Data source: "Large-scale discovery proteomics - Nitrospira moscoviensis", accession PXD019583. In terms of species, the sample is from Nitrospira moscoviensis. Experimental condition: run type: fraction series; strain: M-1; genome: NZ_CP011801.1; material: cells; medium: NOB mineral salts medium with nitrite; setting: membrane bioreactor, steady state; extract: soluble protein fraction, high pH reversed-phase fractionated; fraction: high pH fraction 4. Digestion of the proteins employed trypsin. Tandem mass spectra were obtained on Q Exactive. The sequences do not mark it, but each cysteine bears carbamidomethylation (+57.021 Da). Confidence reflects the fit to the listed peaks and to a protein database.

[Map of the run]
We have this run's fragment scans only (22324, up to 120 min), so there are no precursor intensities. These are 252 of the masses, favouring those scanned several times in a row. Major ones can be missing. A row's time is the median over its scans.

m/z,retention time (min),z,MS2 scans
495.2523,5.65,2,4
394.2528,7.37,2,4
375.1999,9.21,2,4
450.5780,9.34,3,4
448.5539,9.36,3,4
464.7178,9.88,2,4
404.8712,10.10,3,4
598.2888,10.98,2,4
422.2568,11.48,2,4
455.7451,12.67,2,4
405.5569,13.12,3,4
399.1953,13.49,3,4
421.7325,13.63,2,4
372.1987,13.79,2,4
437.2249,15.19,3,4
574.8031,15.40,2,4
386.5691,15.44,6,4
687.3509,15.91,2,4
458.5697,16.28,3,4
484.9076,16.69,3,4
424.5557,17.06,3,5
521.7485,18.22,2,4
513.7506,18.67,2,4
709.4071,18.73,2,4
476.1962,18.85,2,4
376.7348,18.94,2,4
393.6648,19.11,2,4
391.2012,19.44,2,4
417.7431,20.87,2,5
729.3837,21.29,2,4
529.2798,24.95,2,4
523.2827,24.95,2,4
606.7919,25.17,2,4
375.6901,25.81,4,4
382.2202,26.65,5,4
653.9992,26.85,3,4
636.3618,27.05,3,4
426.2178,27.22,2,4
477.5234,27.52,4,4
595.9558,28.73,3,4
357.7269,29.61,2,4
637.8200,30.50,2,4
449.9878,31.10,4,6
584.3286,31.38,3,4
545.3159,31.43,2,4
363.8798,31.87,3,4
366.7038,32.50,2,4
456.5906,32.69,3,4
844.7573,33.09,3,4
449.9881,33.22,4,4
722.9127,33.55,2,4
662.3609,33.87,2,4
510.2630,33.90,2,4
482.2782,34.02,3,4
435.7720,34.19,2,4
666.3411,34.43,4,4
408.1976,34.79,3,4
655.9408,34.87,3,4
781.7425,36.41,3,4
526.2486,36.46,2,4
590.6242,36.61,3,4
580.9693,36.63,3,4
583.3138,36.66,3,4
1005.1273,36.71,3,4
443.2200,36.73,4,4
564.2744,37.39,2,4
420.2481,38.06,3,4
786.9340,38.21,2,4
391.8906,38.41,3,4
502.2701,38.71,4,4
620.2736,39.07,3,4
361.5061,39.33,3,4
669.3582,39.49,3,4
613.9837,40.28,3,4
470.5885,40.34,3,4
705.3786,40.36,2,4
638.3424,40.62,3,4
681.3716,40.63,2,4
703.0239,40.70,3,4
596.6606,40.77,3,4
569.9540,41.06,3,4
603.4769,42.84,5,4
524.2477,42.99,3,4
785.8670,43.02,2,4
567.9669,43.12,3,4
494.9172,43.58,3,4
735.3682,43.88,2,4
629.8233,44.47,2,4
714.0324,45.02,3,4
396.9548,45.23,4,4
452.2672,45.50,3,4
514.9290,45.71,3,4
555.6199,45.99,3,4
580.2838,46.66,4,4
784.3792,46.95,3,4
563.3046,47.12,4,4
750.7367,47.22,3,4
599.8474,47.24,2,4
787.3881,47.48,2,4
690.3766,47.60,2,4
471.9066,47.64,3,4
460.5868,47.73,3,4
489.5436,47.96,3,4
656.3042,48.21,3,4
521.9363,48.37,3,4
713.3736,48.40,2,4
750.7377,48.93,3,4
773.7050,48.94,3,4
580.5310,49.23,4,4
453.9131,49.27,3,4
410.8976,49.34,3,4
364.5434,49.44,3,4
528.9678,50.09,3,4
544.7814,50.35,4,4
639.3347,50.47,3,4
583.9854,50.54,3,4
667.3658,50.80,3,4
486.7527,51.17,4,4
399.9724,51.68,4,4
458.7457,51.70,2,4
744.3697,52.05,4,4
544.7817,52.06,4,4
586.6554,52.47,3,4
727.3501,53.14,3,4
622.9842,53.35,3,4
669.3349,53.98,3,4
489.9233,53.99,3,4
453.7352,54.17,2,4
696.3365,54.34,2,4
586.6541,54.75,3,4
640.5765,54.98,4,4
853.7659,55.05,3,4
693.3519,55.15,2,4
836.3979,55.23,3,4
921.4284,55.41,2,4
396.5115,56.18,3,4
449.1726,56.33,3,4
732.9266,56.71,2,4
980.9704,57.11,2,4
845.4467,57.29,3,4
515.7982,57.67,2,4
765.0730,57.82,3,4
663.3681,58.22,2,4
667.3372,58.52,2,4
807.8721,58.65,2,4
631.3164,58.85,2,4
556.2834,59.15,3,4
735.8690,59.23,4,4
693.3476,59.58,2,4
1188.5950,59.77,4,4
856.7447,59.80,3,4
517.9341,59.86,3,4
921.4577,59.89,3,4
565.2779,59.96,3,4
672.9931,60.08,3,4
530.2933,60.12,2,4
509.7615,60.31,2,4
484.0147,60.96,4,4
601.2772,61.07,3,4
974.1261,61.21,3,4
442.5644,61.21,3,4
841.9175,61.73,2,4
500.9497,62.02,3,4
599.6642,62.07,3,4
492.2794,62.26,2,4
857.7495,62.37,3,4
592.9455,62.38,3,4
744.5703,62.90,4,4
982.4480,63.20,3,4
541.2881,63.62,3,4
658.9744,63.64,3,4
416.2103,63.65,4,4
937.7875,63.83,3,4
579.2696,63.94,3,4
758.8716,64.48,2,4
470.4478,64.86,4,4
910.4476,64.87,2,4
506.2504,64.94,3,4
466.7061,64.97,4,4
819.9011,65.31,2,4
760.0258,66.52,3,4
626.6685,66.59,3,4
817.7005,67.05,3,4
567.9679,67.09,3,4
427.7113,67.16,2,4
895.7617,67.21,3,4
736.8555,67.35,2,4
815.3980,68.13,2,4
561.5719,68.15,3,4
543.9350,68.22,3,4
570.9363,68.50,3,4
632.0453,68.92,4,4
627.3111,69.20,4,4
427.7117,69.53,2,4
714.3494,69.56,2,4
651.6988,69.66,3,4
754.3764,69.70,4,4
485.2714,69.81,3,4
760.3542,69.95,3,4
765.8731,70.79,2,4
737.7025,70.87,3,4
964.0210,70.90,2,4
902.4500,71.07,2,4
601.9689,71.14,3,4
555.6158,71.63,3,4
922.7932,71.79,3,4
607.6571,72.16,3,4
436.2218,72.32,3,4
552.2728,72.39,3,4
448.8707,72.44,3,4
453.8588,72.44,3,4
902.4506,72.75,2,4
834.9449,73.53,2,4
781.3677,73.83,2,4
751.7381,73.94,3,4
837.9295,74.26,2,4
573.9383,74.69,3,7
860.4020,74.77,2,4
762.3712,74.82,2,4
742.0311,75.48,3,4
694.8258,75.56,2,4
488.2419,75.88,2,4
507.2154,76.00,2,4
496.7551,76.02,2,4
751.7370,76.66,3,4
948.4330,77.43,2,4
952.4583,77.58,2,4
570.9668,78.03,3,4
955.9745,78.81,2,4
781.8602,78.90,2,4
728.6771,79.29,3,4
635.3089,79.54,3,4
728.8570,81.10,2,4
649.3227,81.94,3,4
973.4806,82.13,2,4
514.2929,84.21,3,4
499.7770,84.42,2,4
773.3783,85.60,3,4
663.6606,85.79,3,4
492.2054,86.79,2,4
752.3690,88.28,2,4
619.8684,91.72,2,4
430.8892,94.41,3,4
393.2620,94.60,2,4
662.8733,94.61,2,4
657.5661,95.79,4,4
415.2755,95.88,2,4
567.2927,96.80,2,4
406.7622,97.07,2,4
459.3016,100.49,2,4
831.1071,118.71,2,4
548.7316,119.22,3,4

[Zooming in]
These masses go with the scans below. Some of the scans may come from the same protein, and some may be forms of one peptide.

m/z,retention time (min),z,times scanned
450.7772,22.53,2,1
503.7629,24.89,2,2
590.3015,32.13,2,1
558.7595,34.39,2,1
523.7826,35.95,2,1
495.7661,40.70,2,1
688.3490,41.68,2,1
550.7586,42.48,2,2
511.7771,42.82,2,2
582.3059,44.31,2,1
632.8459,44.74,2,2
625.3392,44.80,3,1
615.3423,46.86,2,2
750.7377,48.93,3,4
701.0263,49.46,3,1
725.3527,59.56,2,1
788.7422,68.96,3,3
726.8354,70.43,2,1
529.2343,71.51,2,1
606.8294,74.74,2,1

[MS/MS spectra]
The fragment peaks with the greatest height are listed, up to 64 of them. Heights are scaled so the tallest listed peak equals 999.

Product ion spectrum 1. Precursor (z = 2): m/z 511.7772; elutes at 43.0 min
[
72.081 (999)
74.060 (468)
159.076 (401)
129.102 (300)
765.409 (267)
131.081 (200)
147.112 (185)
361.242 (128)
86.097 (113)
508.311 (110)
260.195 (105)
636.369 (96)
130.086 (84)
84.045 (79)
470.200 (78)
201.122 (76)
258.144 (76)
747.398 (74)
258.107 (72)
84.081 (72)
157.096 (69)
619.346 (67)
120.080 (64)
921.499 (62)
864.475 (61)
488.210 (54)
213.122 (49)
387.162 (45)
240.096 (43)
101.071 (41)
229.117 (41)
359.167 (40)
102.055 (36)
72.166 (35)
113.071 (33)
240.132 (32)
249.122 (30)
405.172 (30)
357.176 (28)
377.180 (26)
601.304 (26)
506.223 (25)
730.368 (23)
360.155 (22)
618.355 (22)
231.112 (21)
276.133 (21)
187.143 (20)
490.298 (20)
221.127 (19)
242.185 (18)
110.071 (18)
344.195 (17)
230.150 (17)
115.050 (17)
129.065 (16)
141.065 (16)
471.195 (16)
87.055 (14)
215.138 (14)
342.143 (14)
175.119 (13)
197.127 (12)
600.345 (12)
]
Annotated peaks: 147.112 -> y1, 260.195 -> y2, 361.242 -> y3, 508.311 -> y4, 636.369 -> y5, 765.409 -> y6, 864.475 -> y7, 921.499 -> y8, 159.076 -> b2, 258.144 -> b3, 129.102 -> y1-H2O, 130.086 -> y1-NH3, 242.185 -> y2-H2O, 490.298 -> y4-H2O, 618.355 -> y5-H2O, 619.346 -> y5-NH3, 747.398 -> y6-H2O, 141.065 -> b2-H2O, 240.132 -> b3-H2O, 74.060 -> a1, 131.081 -> a2, 230.150 -> a3, 157.096 -> int(GV), 187.143 -> int(TL-CO), 197.127 -> int(TL-H2O), 201.122 -> int(VE-CO), 215.138 -> int(TL), 221.127 -> int(FT-CO), 229.117 -> int(VE), 231.112 -> int(FT-H2O), 240.096 -> int(EQ-H2O), 249.122 -> int(FT), 258.107 -> int(EQ), 276.133 -> int(QF), 357.176 -> int(VEQ), 359.167 -> int(QFT-H2O), 377.180 -> int(QFT), 387.162 -> int(EQF-H2O), 405.172 -> int(EQF), 506.223 -> int(EQFT), 72.081 -> V immonium, 84.045 -> E-H2O immonium, 84.081 -> K-NH3 immonium, 86.097 -> L/I immonium, 101.071 -> Q immonium, 102.055 -> E immonium, 120.080 -> F immonium
First choice: TGVEQFTLK [99%]
Source protein: Adenosylhomocysteinase (ahcY, A0A0K2G8F8)

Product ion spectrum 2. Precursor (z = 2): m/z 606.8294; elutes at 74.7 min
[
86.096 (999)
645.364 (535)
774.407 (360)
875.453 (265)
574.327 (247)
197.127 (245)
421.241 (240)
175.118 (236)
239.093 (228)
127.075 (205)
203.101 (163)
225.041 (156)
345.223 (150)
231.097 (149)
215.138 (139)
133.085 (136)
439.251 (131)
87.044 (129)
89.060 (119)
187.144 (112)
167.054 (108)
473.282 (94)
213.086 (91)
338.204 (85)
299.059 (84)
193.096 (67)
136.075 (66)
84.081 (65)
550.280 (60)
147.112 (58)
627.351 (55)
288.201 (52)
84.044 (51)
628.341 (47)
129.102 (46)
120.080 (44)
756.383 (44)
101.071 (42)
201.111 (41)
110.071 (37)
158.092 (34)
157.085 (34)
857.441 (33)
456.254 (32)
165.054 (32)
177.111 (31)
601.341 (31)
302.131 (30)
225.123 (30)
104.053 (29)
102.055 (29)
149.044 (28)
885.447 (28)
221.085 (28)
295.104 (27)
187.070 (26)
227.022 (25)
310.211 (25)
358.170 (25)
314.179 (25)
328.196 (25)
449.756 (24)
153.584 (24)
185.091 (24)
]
Annotated peaks: 175.118 -> y1, 288.201 -> y2, 345.223 -> y3, 473.282 -> y4, 574.327 -> y5, 645.364 -> y6, 774.407 -> y7, 875.453 -> y8, 225.123 -> b2, 338.204 -> b3, 439.251 -> b4, 158.092 -> y1-NH3, 328.196 -> y3-NH3, 456.254 -> y4-NH3, 627.351 -> y6-H2O, 628.341 -> y6-NH3, 314.179 -> y6-H2O²⁺, 857.441 -> y8-H2O, 421.241 -> b4-H2O, 550.280 -> b5-H2O, 84.044 -> a1, 197.127 -> a2, 310.211 -> a3, 187.144 -> int(LT-CO), 203.101 -> int(TE-CO), 213.086 -> int(TE-H2O), 215.138 -> int(LT), 231.097 -> int(TE), 302.131 -> int(TEA), 358.170 -> int(ATQG), 86.096 -> L/I immonium, 101.071 -> Q immonium, 102.055 -> E immonium
First choice: [Gln->pyro-Glu]-QILTEATQGLR [99%]
Source protein: Uncharacterized protein (NITMOv2_4420, A0A0K2GIM0)

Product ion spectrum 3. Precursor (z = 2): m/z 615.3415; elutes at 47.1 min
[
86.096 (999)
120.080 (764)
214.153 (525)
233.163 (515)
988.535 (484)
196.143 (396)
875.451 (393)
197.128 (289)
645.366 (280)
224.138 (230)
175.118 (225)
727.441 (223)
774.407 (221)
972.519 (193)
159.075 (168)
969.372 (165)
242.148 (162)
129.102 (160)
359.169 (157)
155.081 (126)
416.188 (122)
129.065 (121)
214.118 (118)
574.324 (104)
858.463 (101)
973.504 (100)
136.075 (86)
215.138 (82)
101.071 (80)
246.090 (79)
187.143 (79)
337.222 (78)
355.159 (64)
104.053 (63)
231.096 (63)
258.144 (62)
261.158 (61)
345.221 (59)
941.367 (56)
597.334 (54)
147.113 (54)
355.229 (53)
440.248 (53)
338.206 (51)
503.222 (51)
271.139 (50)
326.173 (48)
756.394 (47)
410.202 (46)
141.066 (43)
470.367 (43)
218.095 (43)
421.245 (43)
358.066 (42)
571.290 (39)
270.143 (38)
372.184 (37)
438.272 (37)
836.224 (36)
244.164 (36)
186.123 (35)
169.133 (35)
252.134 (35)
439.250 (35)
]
Relative to scan 2, this peptide measures about 17.02 Da heavier. Recurring here: scan 2's y1, y3, y5, y6, y7 and y8. Moved by the same mass: that scan's b2 to 242.148, b3 to 355.229.
Annotated peaks: 175.118 -> y1, 345.221 -> y3, 574.324 -> y5, 645.366 -> y6, 774.407 -> y7, 875.451 -> y8, 988.535 -> y9, 242.148 -> b2, 355.229 -> b3, 756.394 -> y7-H2O, 224.138 -> b2-H2O, 337.222 -> b3-H2O, 338.206 -> b3-NH3, 438.272 -> b4-H2O, 439.250 -> b4-NH3, 101.071 -> a1, 214.153 -> a2, 187.143 -> int(LT-CO), 197.128 -> int(LT-H2O), 215.138 -> int(LT), 231.096 -> int(TE), 86.096 -> L/I immonium
First choice: QILTEATQGLR [99%]
Source protein: Uncharacterized protein (NITMOv2_4420, A0A0K2GIM0)

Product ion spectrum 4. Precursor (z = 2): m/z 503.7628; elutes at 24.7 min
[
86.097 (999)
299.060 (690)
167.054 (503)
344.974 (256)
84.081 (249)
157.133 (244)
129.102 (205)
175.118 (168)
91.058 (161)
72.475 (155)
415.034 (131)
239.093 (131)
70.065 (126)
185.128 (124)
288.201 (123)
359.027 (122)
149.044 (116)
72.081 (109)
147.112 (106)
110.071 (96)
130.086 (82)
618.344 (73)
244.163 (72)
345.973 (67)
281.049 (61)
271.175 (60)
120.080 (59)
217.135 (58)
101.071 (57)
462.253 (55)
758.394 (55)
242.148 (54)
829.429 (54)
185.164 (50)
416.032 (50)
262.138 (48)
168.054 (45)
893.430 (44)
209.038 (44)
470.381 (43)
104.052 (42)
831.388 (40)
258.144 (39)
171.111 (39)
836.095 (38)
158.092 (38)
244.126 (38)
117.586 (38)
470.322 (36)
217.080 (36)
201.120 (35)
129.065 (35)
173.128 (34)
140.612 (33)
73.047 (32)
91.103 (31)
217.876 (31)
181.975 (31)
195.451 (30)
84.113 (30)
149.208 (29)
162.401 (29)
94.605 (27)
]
Annotated peaks: 147.112 -> y1, 262.138 -> y2, 462.253 -> y4, 618.344 -> y6, 893.430 -> y9, 185.128 -> b2, 242.148 -> b3, 129.102 -> y1-H2O, 130.086 -> y1-NH3, 244.126 -> y2-H2O, 157.133 -> a2, 72.081 -> V immonium, 84.081 -> K-NH3 immonium, 86.097 -> L/I immonium, 104.052 -> M immonium
First choice: LAGM[Oxidation]GVSIDK [99%]
Source protein: Adenosylhomocysteinase (ahcY, A0A0K2G8F8)

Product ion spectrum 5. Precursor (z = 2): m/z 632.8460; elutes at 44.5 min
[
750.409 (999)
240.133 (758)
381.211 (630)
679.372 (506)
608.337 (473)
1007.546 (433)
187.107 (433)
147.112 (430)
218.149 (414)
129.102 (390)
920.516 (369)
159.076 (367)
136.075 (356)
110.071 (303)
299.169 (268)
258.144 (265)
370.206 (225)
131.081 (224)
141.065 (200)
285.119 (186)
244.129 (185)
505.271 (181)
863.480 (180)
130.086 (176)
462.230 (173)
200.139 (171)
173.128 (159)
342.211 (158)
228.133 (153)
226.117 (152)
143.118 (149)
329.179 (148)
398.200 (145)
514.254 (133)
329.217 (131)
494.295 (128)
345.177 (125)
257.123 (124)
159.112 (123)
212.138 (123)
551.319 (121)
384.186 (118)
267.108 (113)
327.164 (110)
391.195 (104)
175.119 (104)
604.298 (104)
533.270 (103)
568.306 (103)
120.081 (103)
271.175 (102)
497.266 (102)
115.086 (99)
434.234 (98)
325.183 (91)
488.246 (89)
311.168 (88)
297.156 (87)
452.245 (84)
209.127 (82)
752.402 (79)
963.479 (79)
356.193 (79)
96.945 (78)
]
Annotated peaks: 147.112 -> y1, 218.149 -> y2, 381.211 -> y3, 494.295 -> y4, 551.319 -> y5, 608.337 -> y6, 679.372 -> y7, 750.409 -> y8, 920.516 -> y10, 1007.546 -> y11, 159.076 -> b2, 258.144 -> b3, 345.177 -> b4, 129.102 -> y1-H2O, 130.086 -> y1-NH3, 200.139 -> y2-H2O, 452.245 -> y10-NH3²⁺, 141.065 -> b2-H2O, 240.133 -> b3-H2O, 327.164 -> b4-H2O, 384.186 -> b5-H2O, 497.266 -> b6-H2O, 568.306 -> b7-H2O, 131.081 -> a2, 159.112 -> int(VS-CO), 187.107 -> int(VS), 226.117 -> int(VSG-H2O), 228.133 -> int(GGL), 244.129 -> int(VSG), 257.123 -> int(AAGG), 299.169 -> int(AGGL), 329.179 -> int(SGIA), 391.195 -> int(GGLY), 136.075 -> Y immonium
First choice: GTVSGIAAGGLYAK [99%]
Source protein: PorV/PorQ family protein (NITMOv2_2288, A0A0K2GCV8)

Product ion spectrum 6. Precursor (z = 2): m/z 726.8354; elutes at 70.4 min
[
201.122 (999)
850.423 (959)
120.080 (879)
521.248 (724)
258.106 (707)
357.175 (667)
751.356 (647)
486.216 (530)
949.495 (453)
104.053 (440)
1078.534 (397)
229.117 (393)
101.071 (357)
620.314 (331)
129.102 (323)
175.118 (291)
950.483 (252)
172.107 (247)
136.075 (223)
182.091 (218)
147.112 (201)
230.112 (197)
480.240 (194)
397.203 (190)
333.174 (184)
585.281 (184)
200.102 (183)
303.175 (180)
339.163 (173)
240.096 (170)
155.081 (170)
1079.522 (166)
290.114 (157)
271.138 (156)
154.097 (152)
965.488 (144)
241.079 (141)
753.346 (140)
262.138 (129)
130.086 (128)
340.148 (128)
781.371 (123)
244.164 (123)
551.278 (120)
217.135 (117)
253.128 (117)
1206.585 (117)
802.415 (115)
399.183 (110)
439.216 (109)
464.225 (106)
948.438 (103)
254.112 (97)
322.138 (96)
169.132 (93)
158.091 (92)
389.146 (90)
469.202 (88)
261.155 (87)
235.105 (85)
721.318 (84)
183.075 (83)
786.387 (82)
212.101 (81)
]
Annotated peaks: 147.112 -> y1, 262.138 -> y2, 333.174 -> y3, 480.240 -> y4, 551.278 -> y5, 948.438 -> y8, 200.102 -> b2, 271.138 -> b3, 129.102 -> y1-H2O, 130.086 -> y1-NH3, 182.091 -> b2-H2O, 183.075 -> b2-NH3, 253.128 -> b3-H2O, 254.112 -> b3-NH3, 721.318 -> b7-H2O, 101.071 -> a1, 172.107 -> a2, 322.138 -> int(SYA), 469.202 -> int(AFSY), 120.080 -> F immonium, 136.075 -> Y immonium
First choice: QAAFSYAYAFADK [90%]
Source protein: PorV/PorQ family protein (NITMOv2_2288, A0A0K2GCV8)

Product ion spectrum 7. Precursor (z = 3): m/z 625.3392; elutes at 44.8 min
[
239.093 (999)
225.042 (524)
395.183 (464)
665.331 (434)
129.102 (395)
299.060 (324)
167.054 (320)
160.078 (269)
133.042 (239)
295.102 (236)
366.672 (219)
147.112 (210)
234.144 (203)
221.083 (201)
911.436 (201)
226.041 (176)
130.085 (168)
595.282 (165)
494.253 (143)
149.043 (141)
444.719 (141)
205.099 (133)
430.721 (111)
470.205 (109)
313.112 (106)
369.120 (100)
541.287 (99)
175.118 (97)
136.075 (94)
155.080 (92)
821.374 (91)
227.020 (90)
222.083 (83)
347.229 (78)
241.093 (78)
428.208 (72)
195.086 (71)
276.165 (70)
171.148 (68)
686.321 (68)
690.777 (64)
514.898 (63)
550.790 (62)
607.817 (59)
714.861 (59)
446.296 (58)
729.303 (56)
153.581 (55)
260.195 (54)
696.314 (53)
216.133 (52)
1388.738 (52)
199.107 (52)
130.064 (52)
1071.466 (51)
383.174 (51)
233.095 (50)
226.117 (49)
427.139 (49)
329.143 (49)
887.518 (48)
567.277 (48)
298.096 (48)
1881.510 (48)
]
Annotated peaks: 147.112 -> y1, 234.144 -> y2, 347.229 -> y3, 446.296 -> y4, 887.518 -> y8, 195.086 -> b2, 595.282 -> b6, 366.672 -> b7²⁺, 395.183 -> b8²⁺, 444.719 -> b9²⁺, 494.253 -> b10²⁺, 550.790 -> b11²⁺, 607.817 -> b12²⁺, 665.331 -> b13²⁺, 714.861 -> b14²⁺, 129.102 -> y1-H2O, 130.085 -> y1-NH3, 216.133 -> y2-H2O, 329.143 -> int(NDV)
First choice: HGETVAHGVVLNDVVISK [99%]
Source protein: NAD kinase (ppnK, A0A0K2GC27)

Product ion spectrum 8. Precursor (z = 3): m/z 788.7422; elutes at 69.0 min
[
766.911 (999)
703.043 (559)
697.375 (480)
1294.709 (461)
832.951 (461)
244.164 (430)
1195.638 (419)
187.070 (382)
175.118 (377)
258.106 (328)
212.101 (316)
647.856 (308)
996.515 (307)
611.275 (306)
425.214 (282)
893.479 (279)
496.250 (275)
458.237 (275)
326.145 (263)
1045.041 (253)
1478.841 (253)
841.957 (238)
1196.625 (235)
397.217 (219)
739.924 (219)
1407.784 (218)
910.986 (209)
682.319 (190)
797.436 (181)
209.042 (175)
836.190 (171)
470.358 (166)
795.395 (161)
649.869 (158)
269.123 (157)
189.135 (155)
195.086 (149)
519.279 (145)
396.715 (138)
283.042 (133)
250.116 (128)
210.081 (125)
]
Annotated peaks: no assignments
First choice: not identified

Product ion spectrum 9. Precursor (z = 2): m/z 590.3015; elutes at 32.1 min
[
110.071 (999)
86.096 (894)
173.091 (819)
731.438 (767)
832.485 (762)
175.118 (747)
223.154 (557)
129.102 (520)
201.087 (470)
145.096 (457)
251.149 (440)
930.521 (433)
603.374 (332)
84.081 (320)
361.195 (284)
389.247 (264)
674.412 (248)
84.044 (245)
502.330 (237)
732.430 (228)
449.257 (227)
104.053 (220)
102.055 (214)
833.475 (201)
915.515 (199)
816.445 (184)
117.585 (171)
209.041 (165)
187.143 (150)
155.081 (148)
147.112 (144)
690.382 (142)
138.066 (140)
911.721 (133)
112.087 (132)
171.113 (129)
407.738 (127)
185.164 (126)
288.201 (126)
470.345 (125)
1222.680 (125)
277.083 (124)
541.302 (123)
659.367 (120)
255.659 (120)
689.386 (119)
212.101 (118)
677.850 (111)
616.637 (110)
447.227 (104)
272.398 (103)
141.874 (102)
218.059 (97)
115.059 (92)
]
Annotated peaks: 175.118 -> y1, 288.201 -> y2, 389.247 -> y3, 502.330 -> y4, 603.374 -> y5, 674.412 -> y6, 731.438 -> y7, 832.485 -> y8, 201.087 -> b2, 407.738 -> y8-H2O²⁺, 915.515 -> y9-CH4SO, 173.091 -> a2, 277.083 -> int(EM[Oxidation]), 84.044 -> E-H2O immonium, 86.096 -> L/I immonium, 102.055 -> E immonium, 104.053 -> M immonium, 112.087 -> R-NH3 immonium
First choice: AEM[Oxidation]TGATLTLR [99%]
Source protein: Uncharacterized protein (NITMOv2_4420, A0A0K2GIM0)

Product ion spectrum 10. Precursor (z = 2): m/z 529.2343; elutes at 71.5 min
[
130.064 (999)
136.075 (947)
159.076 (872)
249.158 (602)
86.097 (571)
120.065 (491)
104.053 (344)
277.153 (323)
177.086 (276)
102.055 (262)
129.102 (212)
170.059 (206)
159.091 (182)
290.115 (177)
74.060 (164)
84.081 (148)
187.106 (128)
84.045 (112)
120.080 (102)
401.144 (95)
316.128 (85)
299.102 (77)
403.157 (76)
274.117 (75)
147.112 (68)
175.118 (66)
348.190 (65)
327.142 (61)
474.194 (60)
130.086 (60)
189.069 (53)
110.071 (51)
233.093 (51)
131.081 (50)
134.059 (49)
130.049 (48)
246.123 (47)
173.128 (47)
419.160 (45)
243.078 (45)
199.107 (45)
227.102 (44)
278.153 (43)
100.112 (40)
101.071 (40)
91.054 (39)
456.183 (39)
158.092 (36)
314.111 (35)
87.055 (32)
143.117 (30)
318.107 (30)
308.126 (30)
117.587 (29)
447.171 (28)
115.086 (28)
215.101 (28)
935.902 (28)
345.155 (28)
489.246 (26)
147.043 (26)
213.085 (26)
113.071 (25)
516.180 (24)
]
Annotated peaks: 120.065 -> y1, 177.086 -> y2, 308.126 -> y3, 277.153 -> b2, 348.190 -> b3, 102.055 -> y1-H2O, 159.076 -> y2-H2O, 290.115 -> y3-H2O, 419.160 -> y4-H2O, 249.158 -> a2, 189.069 -> int(MG), 246.123 -> int(SW-CO), 274.117 -> int(SW), 316.128 -> int(WE), 327.142 -> int(ASW-H2O), 345.155 -> int(ASW), 403.157 -> int(SWE), 447.171 -> int(WEM), 474.194 -> int(ASWE), 74.060 -> T immonium, 84.045 -> E-H2O immonium, 86.097 -> L/I immonium, 104.053 -> M immonium, 136.075 -> Y immonium, 159.091 -> W immonium
First choice: YLASWEMGT [95%]
Source protein: Adenosylhomocysteinase (ahcY, A0A0K2G8F8)

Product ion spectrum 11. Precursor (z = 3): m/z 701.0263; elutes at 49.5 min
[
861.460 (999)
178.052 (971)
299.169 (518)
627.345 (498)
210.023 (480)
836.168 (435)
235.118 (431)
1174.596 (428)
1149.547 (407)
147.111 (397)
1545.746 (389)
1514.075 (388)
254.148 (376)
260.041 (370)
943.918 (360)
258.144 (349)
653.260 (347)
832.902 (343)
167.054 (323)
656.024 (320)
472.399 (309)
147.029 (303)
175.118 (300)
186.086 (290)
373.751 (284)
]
Annotated peaks: 147.111 -> y1, 627.345 -> y5, 861.460 -> y7, 1545.746 -> y13, 186.086 -> b2, 299.169 -> b3, 258.144 -> int(ASV)
First choice: QGLASVEKDPSQPHFGYIK [90%]
Source protein: Tll0287-like domain-containing protein (NITMOv2_1038, A0A0K2G9E0)

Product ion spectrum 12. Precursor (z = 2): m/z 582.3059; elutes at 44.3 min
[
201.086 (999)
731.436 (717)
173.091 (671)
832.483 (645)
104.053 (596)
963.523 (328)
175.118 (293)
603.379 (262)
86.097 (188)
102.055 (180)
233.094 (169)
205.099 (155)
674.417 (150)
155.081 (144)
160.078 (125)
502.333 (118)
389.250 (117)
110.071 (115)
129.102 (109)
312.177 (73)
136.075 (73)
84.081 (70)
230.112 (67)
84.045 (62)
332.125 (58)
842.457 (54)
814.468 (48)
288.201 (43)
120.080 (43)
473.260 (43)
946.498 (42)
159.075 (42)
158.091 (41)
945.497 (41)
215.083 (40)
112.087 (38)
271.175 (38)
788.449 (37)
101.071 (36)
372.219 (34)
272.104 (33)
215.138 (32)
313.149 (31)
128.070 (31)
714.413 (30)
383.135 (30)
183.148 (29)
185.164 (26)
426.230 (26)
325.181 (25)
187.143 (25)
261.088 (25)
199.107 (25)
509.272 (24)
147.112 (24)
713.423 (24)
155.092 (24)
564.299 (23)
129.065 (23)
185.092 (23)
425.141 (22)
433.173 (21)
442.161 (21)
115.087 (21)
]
Relative to scan 9, this peptide measures about 15.99 Da lighter. Recurring here: that scan's y1, y2, y3, y4, y5, y6, y7 and y8.
Annotated peaks: 175.118 -> y1, 288.201 -> y2, 389.250 -> y3, 502.333 -> y4, 603.379 -> y5, 674.417 -> y6, 731.436 -> y7, 832.483 -> y8, 963.523 -> y9, 201.086 -> b2, 332.125 -> b3, 433.173 -> b4, 158.091 -> y1-NH3, 271.175 -> y2-NH3, 372.219 -> y3-NH3, 713.423 -> y7-H2O, 714.413 -> y7-NH3, 814.468 -> y8-H2O, 946.498 -> y9-NH3, 473.260 -> y9-H2O²⁺, 173.091 -> a2, 101.071 -> int(GA-CO), 129.065 -> int(GA), 159.075 -> int(TG), 187.143 -> int(TL-CO), 205.099 -> int(MT-CO), 215.083 -> int(MT-H2O), 215.138 -> int(TL), 230.112 -> int(TGA), 233.094 -> int(MT), 261.088 -> int(EM), 84.045 -> E-H2O immonium, 86.097 -> L/I immonium, 102.055 -> E immonium, 104.053 -> M immonium, 112.087 -> R-NH3 immonium
First choice: AEMTGATLTLR [99%]
Source protein: Uncharacterized protein (NITMOv2_4420, A0A0K2GIM0)

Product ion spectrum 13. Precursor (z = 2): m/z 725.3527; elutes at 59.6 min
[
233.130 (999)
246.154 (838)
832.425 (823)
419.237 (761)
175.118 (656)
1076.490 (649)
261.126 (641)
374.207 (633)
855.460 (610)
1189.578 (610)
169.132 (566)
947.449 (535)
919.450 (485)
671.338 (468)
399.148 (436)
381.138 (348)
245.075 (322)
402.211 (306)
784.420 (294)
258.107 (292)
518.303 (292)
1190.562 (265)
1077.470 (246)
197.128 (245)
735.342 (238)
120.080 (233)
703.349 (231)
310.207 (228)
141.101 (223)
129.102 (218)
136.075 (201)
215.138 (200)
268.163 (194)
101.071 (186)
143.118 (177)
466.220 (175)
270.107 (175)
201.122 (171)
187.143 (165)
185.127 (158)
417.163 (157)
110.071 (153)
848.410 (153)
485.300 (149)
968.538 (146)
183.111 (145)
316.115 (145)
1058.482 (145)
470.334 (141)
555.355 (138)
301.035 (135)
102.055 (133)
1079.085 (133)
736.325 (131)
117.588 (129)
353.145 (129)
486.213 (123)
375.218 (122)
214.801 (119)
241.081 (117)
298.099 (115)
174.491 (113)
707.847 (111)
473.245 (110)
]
Annotated peaks: 175.118 -> y1, 419.237 -> y3, 518.303 -> y4, 832.425 -> y7, 947.449 -> y8, 1076.490 -> y9, 1189.578 -> y10, 261.126 -> b2, 374.207 -> b3, 402.211 -> y3-NH3, 1058.482 -> y9-H2O, 197.128 -> b2-CH4SO, 233.130 -> a2, 101.071 -> Q immonium, 102.055 -> E immonium, 120.080 -> F immonium
First choice: M[Oxidation]LLEDGQEVPFR [99%]
Source protein: Sulfide-quinone reductase (sqr, A0A0K2GHC5)

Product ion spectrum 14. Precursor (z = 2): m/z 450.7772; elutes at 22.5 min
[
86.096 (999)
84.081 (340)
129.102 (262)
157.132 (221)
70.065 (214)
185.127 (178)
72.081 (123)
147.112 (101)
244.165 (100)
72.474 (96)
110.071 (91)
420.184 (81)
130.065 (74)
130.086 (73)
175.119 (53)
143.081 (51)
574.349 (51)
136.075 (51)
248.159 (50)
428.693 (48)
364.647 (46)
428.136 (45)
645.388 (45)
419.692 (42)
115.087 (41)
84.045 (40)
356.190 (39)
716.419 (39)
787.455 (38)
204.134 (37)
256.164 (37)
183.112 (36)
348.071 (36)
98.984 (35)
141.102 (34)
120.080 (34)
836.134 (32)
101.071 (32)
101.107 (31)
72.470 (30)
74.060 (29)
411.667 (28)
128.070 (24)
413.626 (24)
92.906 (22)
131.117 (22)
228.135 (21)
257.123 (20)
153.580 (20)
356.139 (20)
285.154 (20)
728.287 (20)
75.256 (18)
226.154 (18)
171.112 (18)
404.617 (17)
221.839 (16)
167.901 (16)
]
Annotated peaks: 147.112 -> y1, 248.159 -> y2, 574.349 -> y6, 645.388 -> y7, 716.419 -> y8, 787.455 -> y9, 185.127 -> b2, 256.164 -> b3, 129.102 -> y1-H2O, 130.086 -> y1-NH3, 157.132 -> a2, 115.087 -> int(AA-CO), 143.081 -> int(AA), 257.123 -> int(AAGG), 285.154 -> int(AGGV), 72.081 -> V immonium, 74.060 -> T immonium, 84.081 -> K-NH3 immonium, 86.096 -> L/I immonium, 101.107 -> K immonium
First choice: LAAAGGVITK [99%]
Source protein: Sigma54 dependent transcriptional regulator (NITMOv2_4035, A0A0K2GHV0)

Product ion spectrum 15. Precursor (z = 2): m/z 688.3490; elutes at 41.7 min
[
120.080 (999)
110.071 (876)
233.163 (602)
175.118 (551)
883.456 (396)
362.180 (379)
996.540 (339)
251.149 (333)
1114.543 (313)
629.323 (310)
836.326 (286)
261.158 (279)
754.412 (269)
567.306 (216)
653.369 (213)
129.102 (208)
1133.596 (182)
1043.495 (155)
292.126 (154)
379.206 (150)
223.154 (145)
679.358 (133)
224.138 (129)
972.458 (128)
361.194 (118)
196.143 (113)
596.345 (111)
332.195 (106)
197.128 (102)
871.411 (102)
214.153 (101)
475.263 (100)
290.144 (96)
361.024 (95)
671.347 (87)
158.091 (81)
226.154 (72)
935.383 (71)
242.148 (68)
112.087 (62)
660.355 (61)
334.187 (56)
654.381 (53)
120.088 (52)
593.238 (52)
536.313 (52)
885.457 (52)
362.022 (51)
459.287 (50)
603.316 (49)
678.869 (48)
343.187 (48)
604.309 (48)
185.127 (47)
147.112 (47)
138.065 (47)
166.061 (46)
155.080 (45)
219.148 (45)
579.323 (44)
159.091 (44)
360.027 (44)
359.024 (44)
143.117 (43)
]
Annotated peaks: 175.118 -> y1, 290.144 -> y2, 629.323 -> y5, 1114.543 -> y10, 261.158 -> b2, 332.195 -> b3, 158.091 -> y1-NH3, 233.163 -> a2, 112.087 -> R-NH3 immonium, 120.080 -> F immonium
First choice: FIAATNQPLEDR as its M+1 isotope [99%]
Source protein: Sigma54 dependent transcriptional regulator (NITMOv2_4035, A0A0K2GHV0)

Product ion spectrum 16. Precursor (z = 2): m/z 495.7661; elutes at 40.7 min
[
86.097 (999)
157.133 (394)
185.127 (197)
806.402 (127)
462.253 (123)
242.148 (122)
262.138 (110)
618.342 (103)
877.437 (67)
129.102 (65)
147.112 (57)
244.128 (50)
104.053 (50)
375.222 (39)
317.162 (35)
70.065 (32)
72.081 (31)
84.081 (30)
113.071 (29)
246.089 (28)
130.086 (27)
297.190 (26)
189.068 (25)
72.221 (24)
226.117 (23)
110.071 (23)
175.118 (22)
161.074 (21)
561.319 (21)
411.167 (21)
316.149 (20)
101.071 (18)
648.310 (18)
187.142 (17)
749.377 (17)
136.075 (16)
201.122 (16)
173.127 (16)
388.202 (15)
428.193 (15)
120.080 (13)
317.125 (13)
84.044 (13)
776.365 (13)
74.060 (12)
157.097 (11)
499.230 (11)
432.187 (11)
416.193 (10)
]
Against scan 4, this peptide measures about 15.99 Da lighter. The peaks in common include scan 4's b2, b3, y1, y2, y4 and y6. Moved by the same mass: that scan's y9 to 877.437.
Annotated peaks: 147.112 -> y1, 262.138 -> y2, 375.222 -> y3, 462.253 -> y4, 561.319 -> y5, 618.342 -> y6, 749.377 -> y7, 806.402 -> y8, 877.437 -> y9, 185.127 -> b2, 242.148 -> b3, 129.102 -> y1-H2O, 130.086 -> y1-NH3, 244.128 -> y2-H2O, 157.133 -> a2, 157.097 -> int(GV), 161.074 -> int(GM-CO), 173.127 -> int(SI-CO), 189.068 -> int(GM), 201.122 -> int(SI), 246.089 -> int(GMG), 316.149 -> int(SID), 317.125 -> int(AGMG), 72.081 -> V immonium, 84.081 -> K-NH3 immonium, 86.097 -> L/I immonium, 104.053 -> M immonium
First choice: LAGMGVSIDK [99%]
Source protein: Adenosylhomocysteinase (ahcY, A0A0K2G8F8)

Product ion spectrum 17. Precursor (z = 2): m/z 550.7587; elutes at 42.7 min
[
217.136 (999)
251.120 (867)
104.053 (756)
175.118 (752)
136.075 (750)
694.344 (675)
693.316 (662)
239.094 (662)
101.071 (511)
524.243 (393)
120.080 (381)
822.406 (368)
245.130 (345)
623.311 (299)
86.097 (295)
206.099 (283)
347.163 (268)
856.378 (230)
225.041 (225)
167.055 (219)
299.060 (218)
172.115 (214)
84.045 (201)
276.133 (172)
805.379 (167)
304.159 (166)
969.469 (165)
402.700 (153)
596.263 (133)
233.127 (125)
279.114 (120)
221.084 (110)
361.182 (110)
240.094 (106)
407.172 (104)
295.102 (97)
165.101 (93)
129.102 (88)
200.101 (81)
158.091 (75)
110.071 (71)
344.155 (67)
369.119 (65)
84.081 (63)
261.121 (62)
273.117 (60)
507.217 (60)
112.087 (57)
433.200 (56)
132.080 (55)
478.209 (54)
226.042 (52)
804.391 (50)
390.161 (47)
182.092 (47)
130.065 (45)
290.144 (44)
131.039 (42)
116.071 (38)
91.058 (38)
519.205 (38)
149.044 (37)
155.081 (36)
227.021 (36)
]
Annotated peaks: 175.118 -> y1, 290.144 -> y2, 361.182 -> y3, 524.243 -> y4, 623.311 -> y5, 694.344 -> y6, 822.406 -> y7, 969.469 -> y8, 279.114 -> b2, 407.172 -> b3, 478.209 -> b4, 158.091 -> y1-NH3, 273.117 -> y2-NH3, 344.155 -> y3-NH3, 507.217 -> y4-NH3, 804.391 -> y7-H2O, 805.379 -> y7-NH3, 402.700 -> y7-H2O²⁺, 251.120 -> a2, 200.101 -> int(QA), 276.133 -> int(FQ), 84.045 -> Q-NH3 immonium, 101.071 -> Q immonium, 104.053 -> M immonium, 112.087 -> R-NH3 immonium, 120.080 -> F immonium, 136.075 -> Y immonium
First choice: MFQAVYADR [99%]
Source protein: Tll0287-like domain-containing protein (NITMOv2_1038, A0A0K2G9E0)

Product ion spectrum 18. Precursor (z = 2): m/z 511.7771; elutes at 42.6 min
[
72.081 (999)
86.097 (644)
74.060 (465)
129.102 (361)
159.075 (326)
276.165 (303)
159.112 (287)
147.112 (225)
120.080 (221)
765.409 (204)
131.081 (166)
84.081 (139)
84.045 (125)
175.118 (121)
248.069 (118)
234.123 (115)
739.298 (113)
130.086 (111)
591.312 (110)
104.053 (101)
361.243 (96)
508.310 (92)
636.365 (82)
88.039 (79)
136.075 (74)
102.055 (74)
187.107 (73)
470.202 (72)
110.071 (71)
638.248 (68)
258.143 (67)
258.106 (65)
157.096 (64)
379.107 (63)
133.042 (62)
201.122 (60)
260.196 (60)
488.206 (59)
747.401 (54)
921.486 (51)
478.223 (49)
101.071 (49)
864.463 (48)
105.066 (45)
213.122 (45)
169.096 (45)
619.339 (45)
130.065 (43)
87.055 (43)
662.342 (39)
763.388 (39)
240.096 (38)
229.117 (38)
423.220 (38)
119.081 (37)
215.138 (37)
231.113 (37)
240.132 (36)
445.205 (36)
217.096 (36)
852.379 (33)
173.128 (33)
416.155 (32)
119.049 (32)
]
The same precursor as scan 1 and at about the same time. The peaks in common include that scan's b2, b3, y1, y2, y3, y4, y5 and y6.
Annotated peaks: 147.112 -> y1, 260.196 -> y2, 361.243 -> y3, 508.310 -> y4, 636.365 -> y5, 765.409 -> y6, 159.075 -> b2, 258.143 -> b3, 129.102 -> y1-H2O, 130.086 -> y1-NH3, 619.339 -> y5-NH3, 747.401 -> y6-H2O, 240.132 -> b3-H2O, 74.060 -> a1, 131.081 -> a2, 157.096 -> int(GV), 201.122 -> int(VE-CO), 215.138 -> int(TL), 229.117 -> int(VE), 240.096 -> int(EQ-H2O), 258.106 -> int(EQ), 72.081 -> V immonium, 84.045 -> E-H2O immonium, 84.081 -> K-NH3 immonium, 86.097 -> L/I immonium, 101.071 -> Q immonium, 102.055 -> E immonium, 120.080 -> F immonium
First choice: TGVEQFTLK [99%]
Source protein: Adenosylhomocysteinase (ahcY, A0A0K2G8F8)

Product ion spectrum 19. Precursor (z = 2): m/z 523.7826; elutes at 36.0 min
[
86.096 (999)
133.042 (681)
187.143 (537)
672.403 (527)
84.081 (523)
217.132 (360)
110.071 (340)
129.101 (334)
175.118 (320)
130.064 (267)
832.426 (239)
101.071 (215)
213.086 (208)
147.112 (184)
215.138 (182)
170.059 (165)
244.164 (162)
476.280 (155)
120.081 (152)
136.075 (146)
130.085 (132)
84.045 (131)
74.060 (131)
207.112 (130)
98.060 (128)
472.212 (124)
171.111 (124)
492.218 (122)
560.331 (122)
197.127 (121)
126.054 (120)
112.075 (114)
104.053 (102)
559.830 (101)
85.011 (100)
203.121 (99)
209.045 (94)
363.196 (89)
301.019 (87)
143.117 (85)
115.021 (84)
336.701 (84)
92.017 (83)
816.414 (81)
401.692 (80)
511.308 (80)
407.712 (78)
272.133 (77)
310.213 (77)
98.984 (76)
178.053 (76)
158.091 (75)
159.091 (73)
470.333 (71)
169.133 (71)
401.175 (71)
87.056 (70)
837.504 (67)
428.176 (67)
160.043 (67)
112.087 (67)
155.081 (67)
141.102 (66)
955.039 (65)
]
Annotated peaks: 175.118 -> y1, 363.196 -> y3, 476.280 -> y4, 672.403 -> y6, 336.701 -> y6²⁺, 832.426 -> y7, 215.138 -> b2, 472.212 -> b4, 158.091 -> y1-NH3, 407.712 -> y7-H2O²⁺, 197.127 -> b2-H2O, 74.060 -> a1, 187.143 -> a2, 86.096 -> L/I immonium, 112.087 -> R-NH3 immonium, 133.042 -> C(cam) immonium
First choice: TLCPVLTSR [98%]
Source protein: Putative Peptidase M22 (NITMOv2_1467, A0A0K2GAI9)

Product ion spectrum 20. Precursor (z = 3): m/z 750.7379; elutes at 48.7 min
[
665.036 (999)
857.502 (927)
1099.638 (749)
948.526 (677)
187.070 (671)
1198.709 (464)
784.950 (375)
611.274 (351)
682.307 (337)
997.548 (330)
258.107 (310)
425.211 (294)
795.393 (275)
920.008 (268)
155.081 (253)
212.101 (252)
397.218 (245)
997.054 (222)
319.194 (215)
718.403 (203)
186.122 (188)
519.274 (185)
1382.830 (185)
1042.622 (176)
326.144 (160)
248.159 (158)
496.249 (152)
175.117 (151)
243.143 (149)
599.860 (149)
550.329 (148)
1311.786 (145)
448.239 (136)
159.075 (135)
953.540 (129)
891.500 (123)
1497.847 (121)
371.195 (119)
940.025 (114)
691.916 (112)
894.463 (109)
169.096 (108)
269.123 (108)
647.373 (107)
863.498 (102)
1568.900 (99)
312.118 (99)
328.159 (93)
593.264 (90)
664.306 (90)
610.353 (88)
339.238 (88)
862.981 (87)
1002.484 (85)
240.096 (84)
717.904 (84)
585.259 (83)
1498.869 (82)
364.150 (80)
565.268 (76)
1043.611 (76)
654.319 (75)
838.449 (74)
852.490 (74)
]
Annotated peaks: 175.117 -> y1, 1099.638 -> b10, 550.329 -> b10²⁺, 1311.786 -> b12, 852.490 -> b8-H2O
First choice: ETLLRSVAKTIVEDLQYDR as its M+1 isotope [25%] or another sequence or form [75%]
Source protein: histidine kinase (NITMOv2_1865, A0A0K2GBF4), if the peptide is right

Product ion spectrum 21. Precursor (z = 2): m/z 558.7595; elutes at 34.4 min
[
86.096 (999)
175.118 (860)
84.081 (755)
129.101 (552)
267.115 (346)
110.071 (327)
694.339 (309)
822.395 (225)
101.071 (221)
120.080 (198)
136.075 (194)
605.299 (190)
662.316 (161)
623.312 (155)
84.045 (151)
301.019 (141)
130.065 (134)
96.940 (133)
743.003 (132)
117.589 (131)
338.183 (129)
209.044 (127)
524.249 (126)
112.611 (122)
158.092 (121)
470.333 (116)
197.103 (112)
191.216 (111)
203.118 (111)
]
Against scan 17, the neutral mass is about 16.00 Da heavier. Recurring here: that scan's y1, y4, y5, y6 and y7.
Annotated peaks: 175.118 -> y1, 524.249 -> y4, 623.312 -> y5, 694.339 -> y6, 822.395 -> y7, 158.092 -> y1-NH3, 605.299 -> y5-H2O, 267.115 -> a2, 84.045 -> Q-NH3 immonium, 101.071 -> Q immonium, 120.080 -> F immonium, 136.075 -> Y immonium
First choice: M[Oxidation]FQAVYADR [99%]
Source protein: Tll0287-like domain-containing protein (NITMOv2_1038, A0A0K2G9E0)

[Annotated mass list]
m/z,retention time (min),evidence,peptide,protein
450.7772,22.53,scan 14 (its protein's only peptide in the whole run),LAAAGGVITK,Sigma54 dependent transcriptional regulator (A0A0K2GHV0) (rests on one peptide)
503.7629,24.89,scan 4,LAGM[Oxidation]GVSIDK,ahcY
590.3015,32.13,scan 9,AEM[Oxidation]TGATLTLR,Uncharacterized protein (A0A0K2GIM0)
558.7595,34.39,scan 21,M[Oxidation]FQAVYADR,Tll0287-like domain-containing protein (A0A0K2G9E0)
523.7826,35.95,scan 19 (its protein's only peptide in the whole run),TLCPVLTSR,Putative Peptidase M22 (A0A0K2GAI9) (rests on one peptide)
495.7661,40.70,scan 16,LAGMGVSIDK,ahcY
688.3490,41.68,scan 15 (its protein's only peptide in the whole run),FIAATNQPLEDR as its M+1 isotope,Sigma54 dependent transcriptional regulator (A0A0K2GHV0) (rests on one peptide)
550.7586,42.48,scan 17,MFQAVYADR,Tll0287-like domain-containing protein (A0A0K2G9E0)
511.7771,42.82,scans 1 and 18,TGVEQFTLK,ahcY
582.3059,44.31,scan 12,AEMTGATLTLR,Uncharacterized protein (A0A0K2GIM0)
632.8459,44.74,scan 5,GTVSGIAAGGLYAK,PorV/PorQ family protein (A0A0K2GCV8)
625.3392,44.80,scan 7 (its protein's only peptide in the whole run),HGETVAHGVVLNDVVISK,ppnK (rests on one peptide)
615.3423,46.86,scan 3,QILTEATQGLR,Uncharacterized protein (A0A0K2GIM0)
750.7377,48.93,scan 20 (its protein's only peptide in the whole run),ETLLRSVAKTIVEDLQYDR as its M+1 isotope (only a guess),"histidine kinase (A0A0K2GBF4), if the peptide is right (rests on one peptide)"
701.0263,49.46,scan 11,QGLASVEKDPSQPHFGYIK,Tll0287-like domain-containing protein (A0A0K2G9E0)
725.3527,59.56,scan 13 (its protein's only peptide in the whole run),M[Oxidation]LLEDGQEVPFR,sqr (rests on one peptide)
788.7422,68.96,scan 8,unassigned,-
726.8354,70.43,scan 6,QAAFSYAYAFADK,PorV/PorQ family protein (A0A0K2GCV8)
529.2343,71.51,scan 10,YLASWEMGT,ahcY
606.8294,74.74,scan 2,[Gln->pyro-Glu]-QILTEATQGLR,Uncharacterized protein (A0A0K2GIM0)

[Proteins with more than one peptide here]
- Scans 1, 4, 10, 16 and 18: 3 peptides of Adenosylhomocysteinase (ahcY, A0A0K2G8F8). These scans cover residues 317-325, 393-402 and 410-418 of its 418 residues.
- Scans 2, 3, 9 and 12: 2 peptides of Uncharacterized protein (NITMOv2_4420, A0A0K2GIM0). These scans cover residues 11-32 of its 250 residues.
- Scans 5 and 6: 2 peptides of PorV/PorQ family protein (NITMOv2_2288, A0A0K2GCV8). These scans cover residues 107-120 and 168-180 of its 368 residues.
- Scans 11, 17 and 21: 2 peptides of Tll0287-like domain-containing protein (NITMOv2_1038, A0A0K2G9E0). These scans cover residues 127-145 and 151-159 of its 197 residues.
- Scans 14 and 15: 2 peptides of Sigma54 dependent transcriptional regulator (NITMOv2_4035, A0A0K2GHV0). These scans cover residues 302-313 and 451-460 of its 488 residues.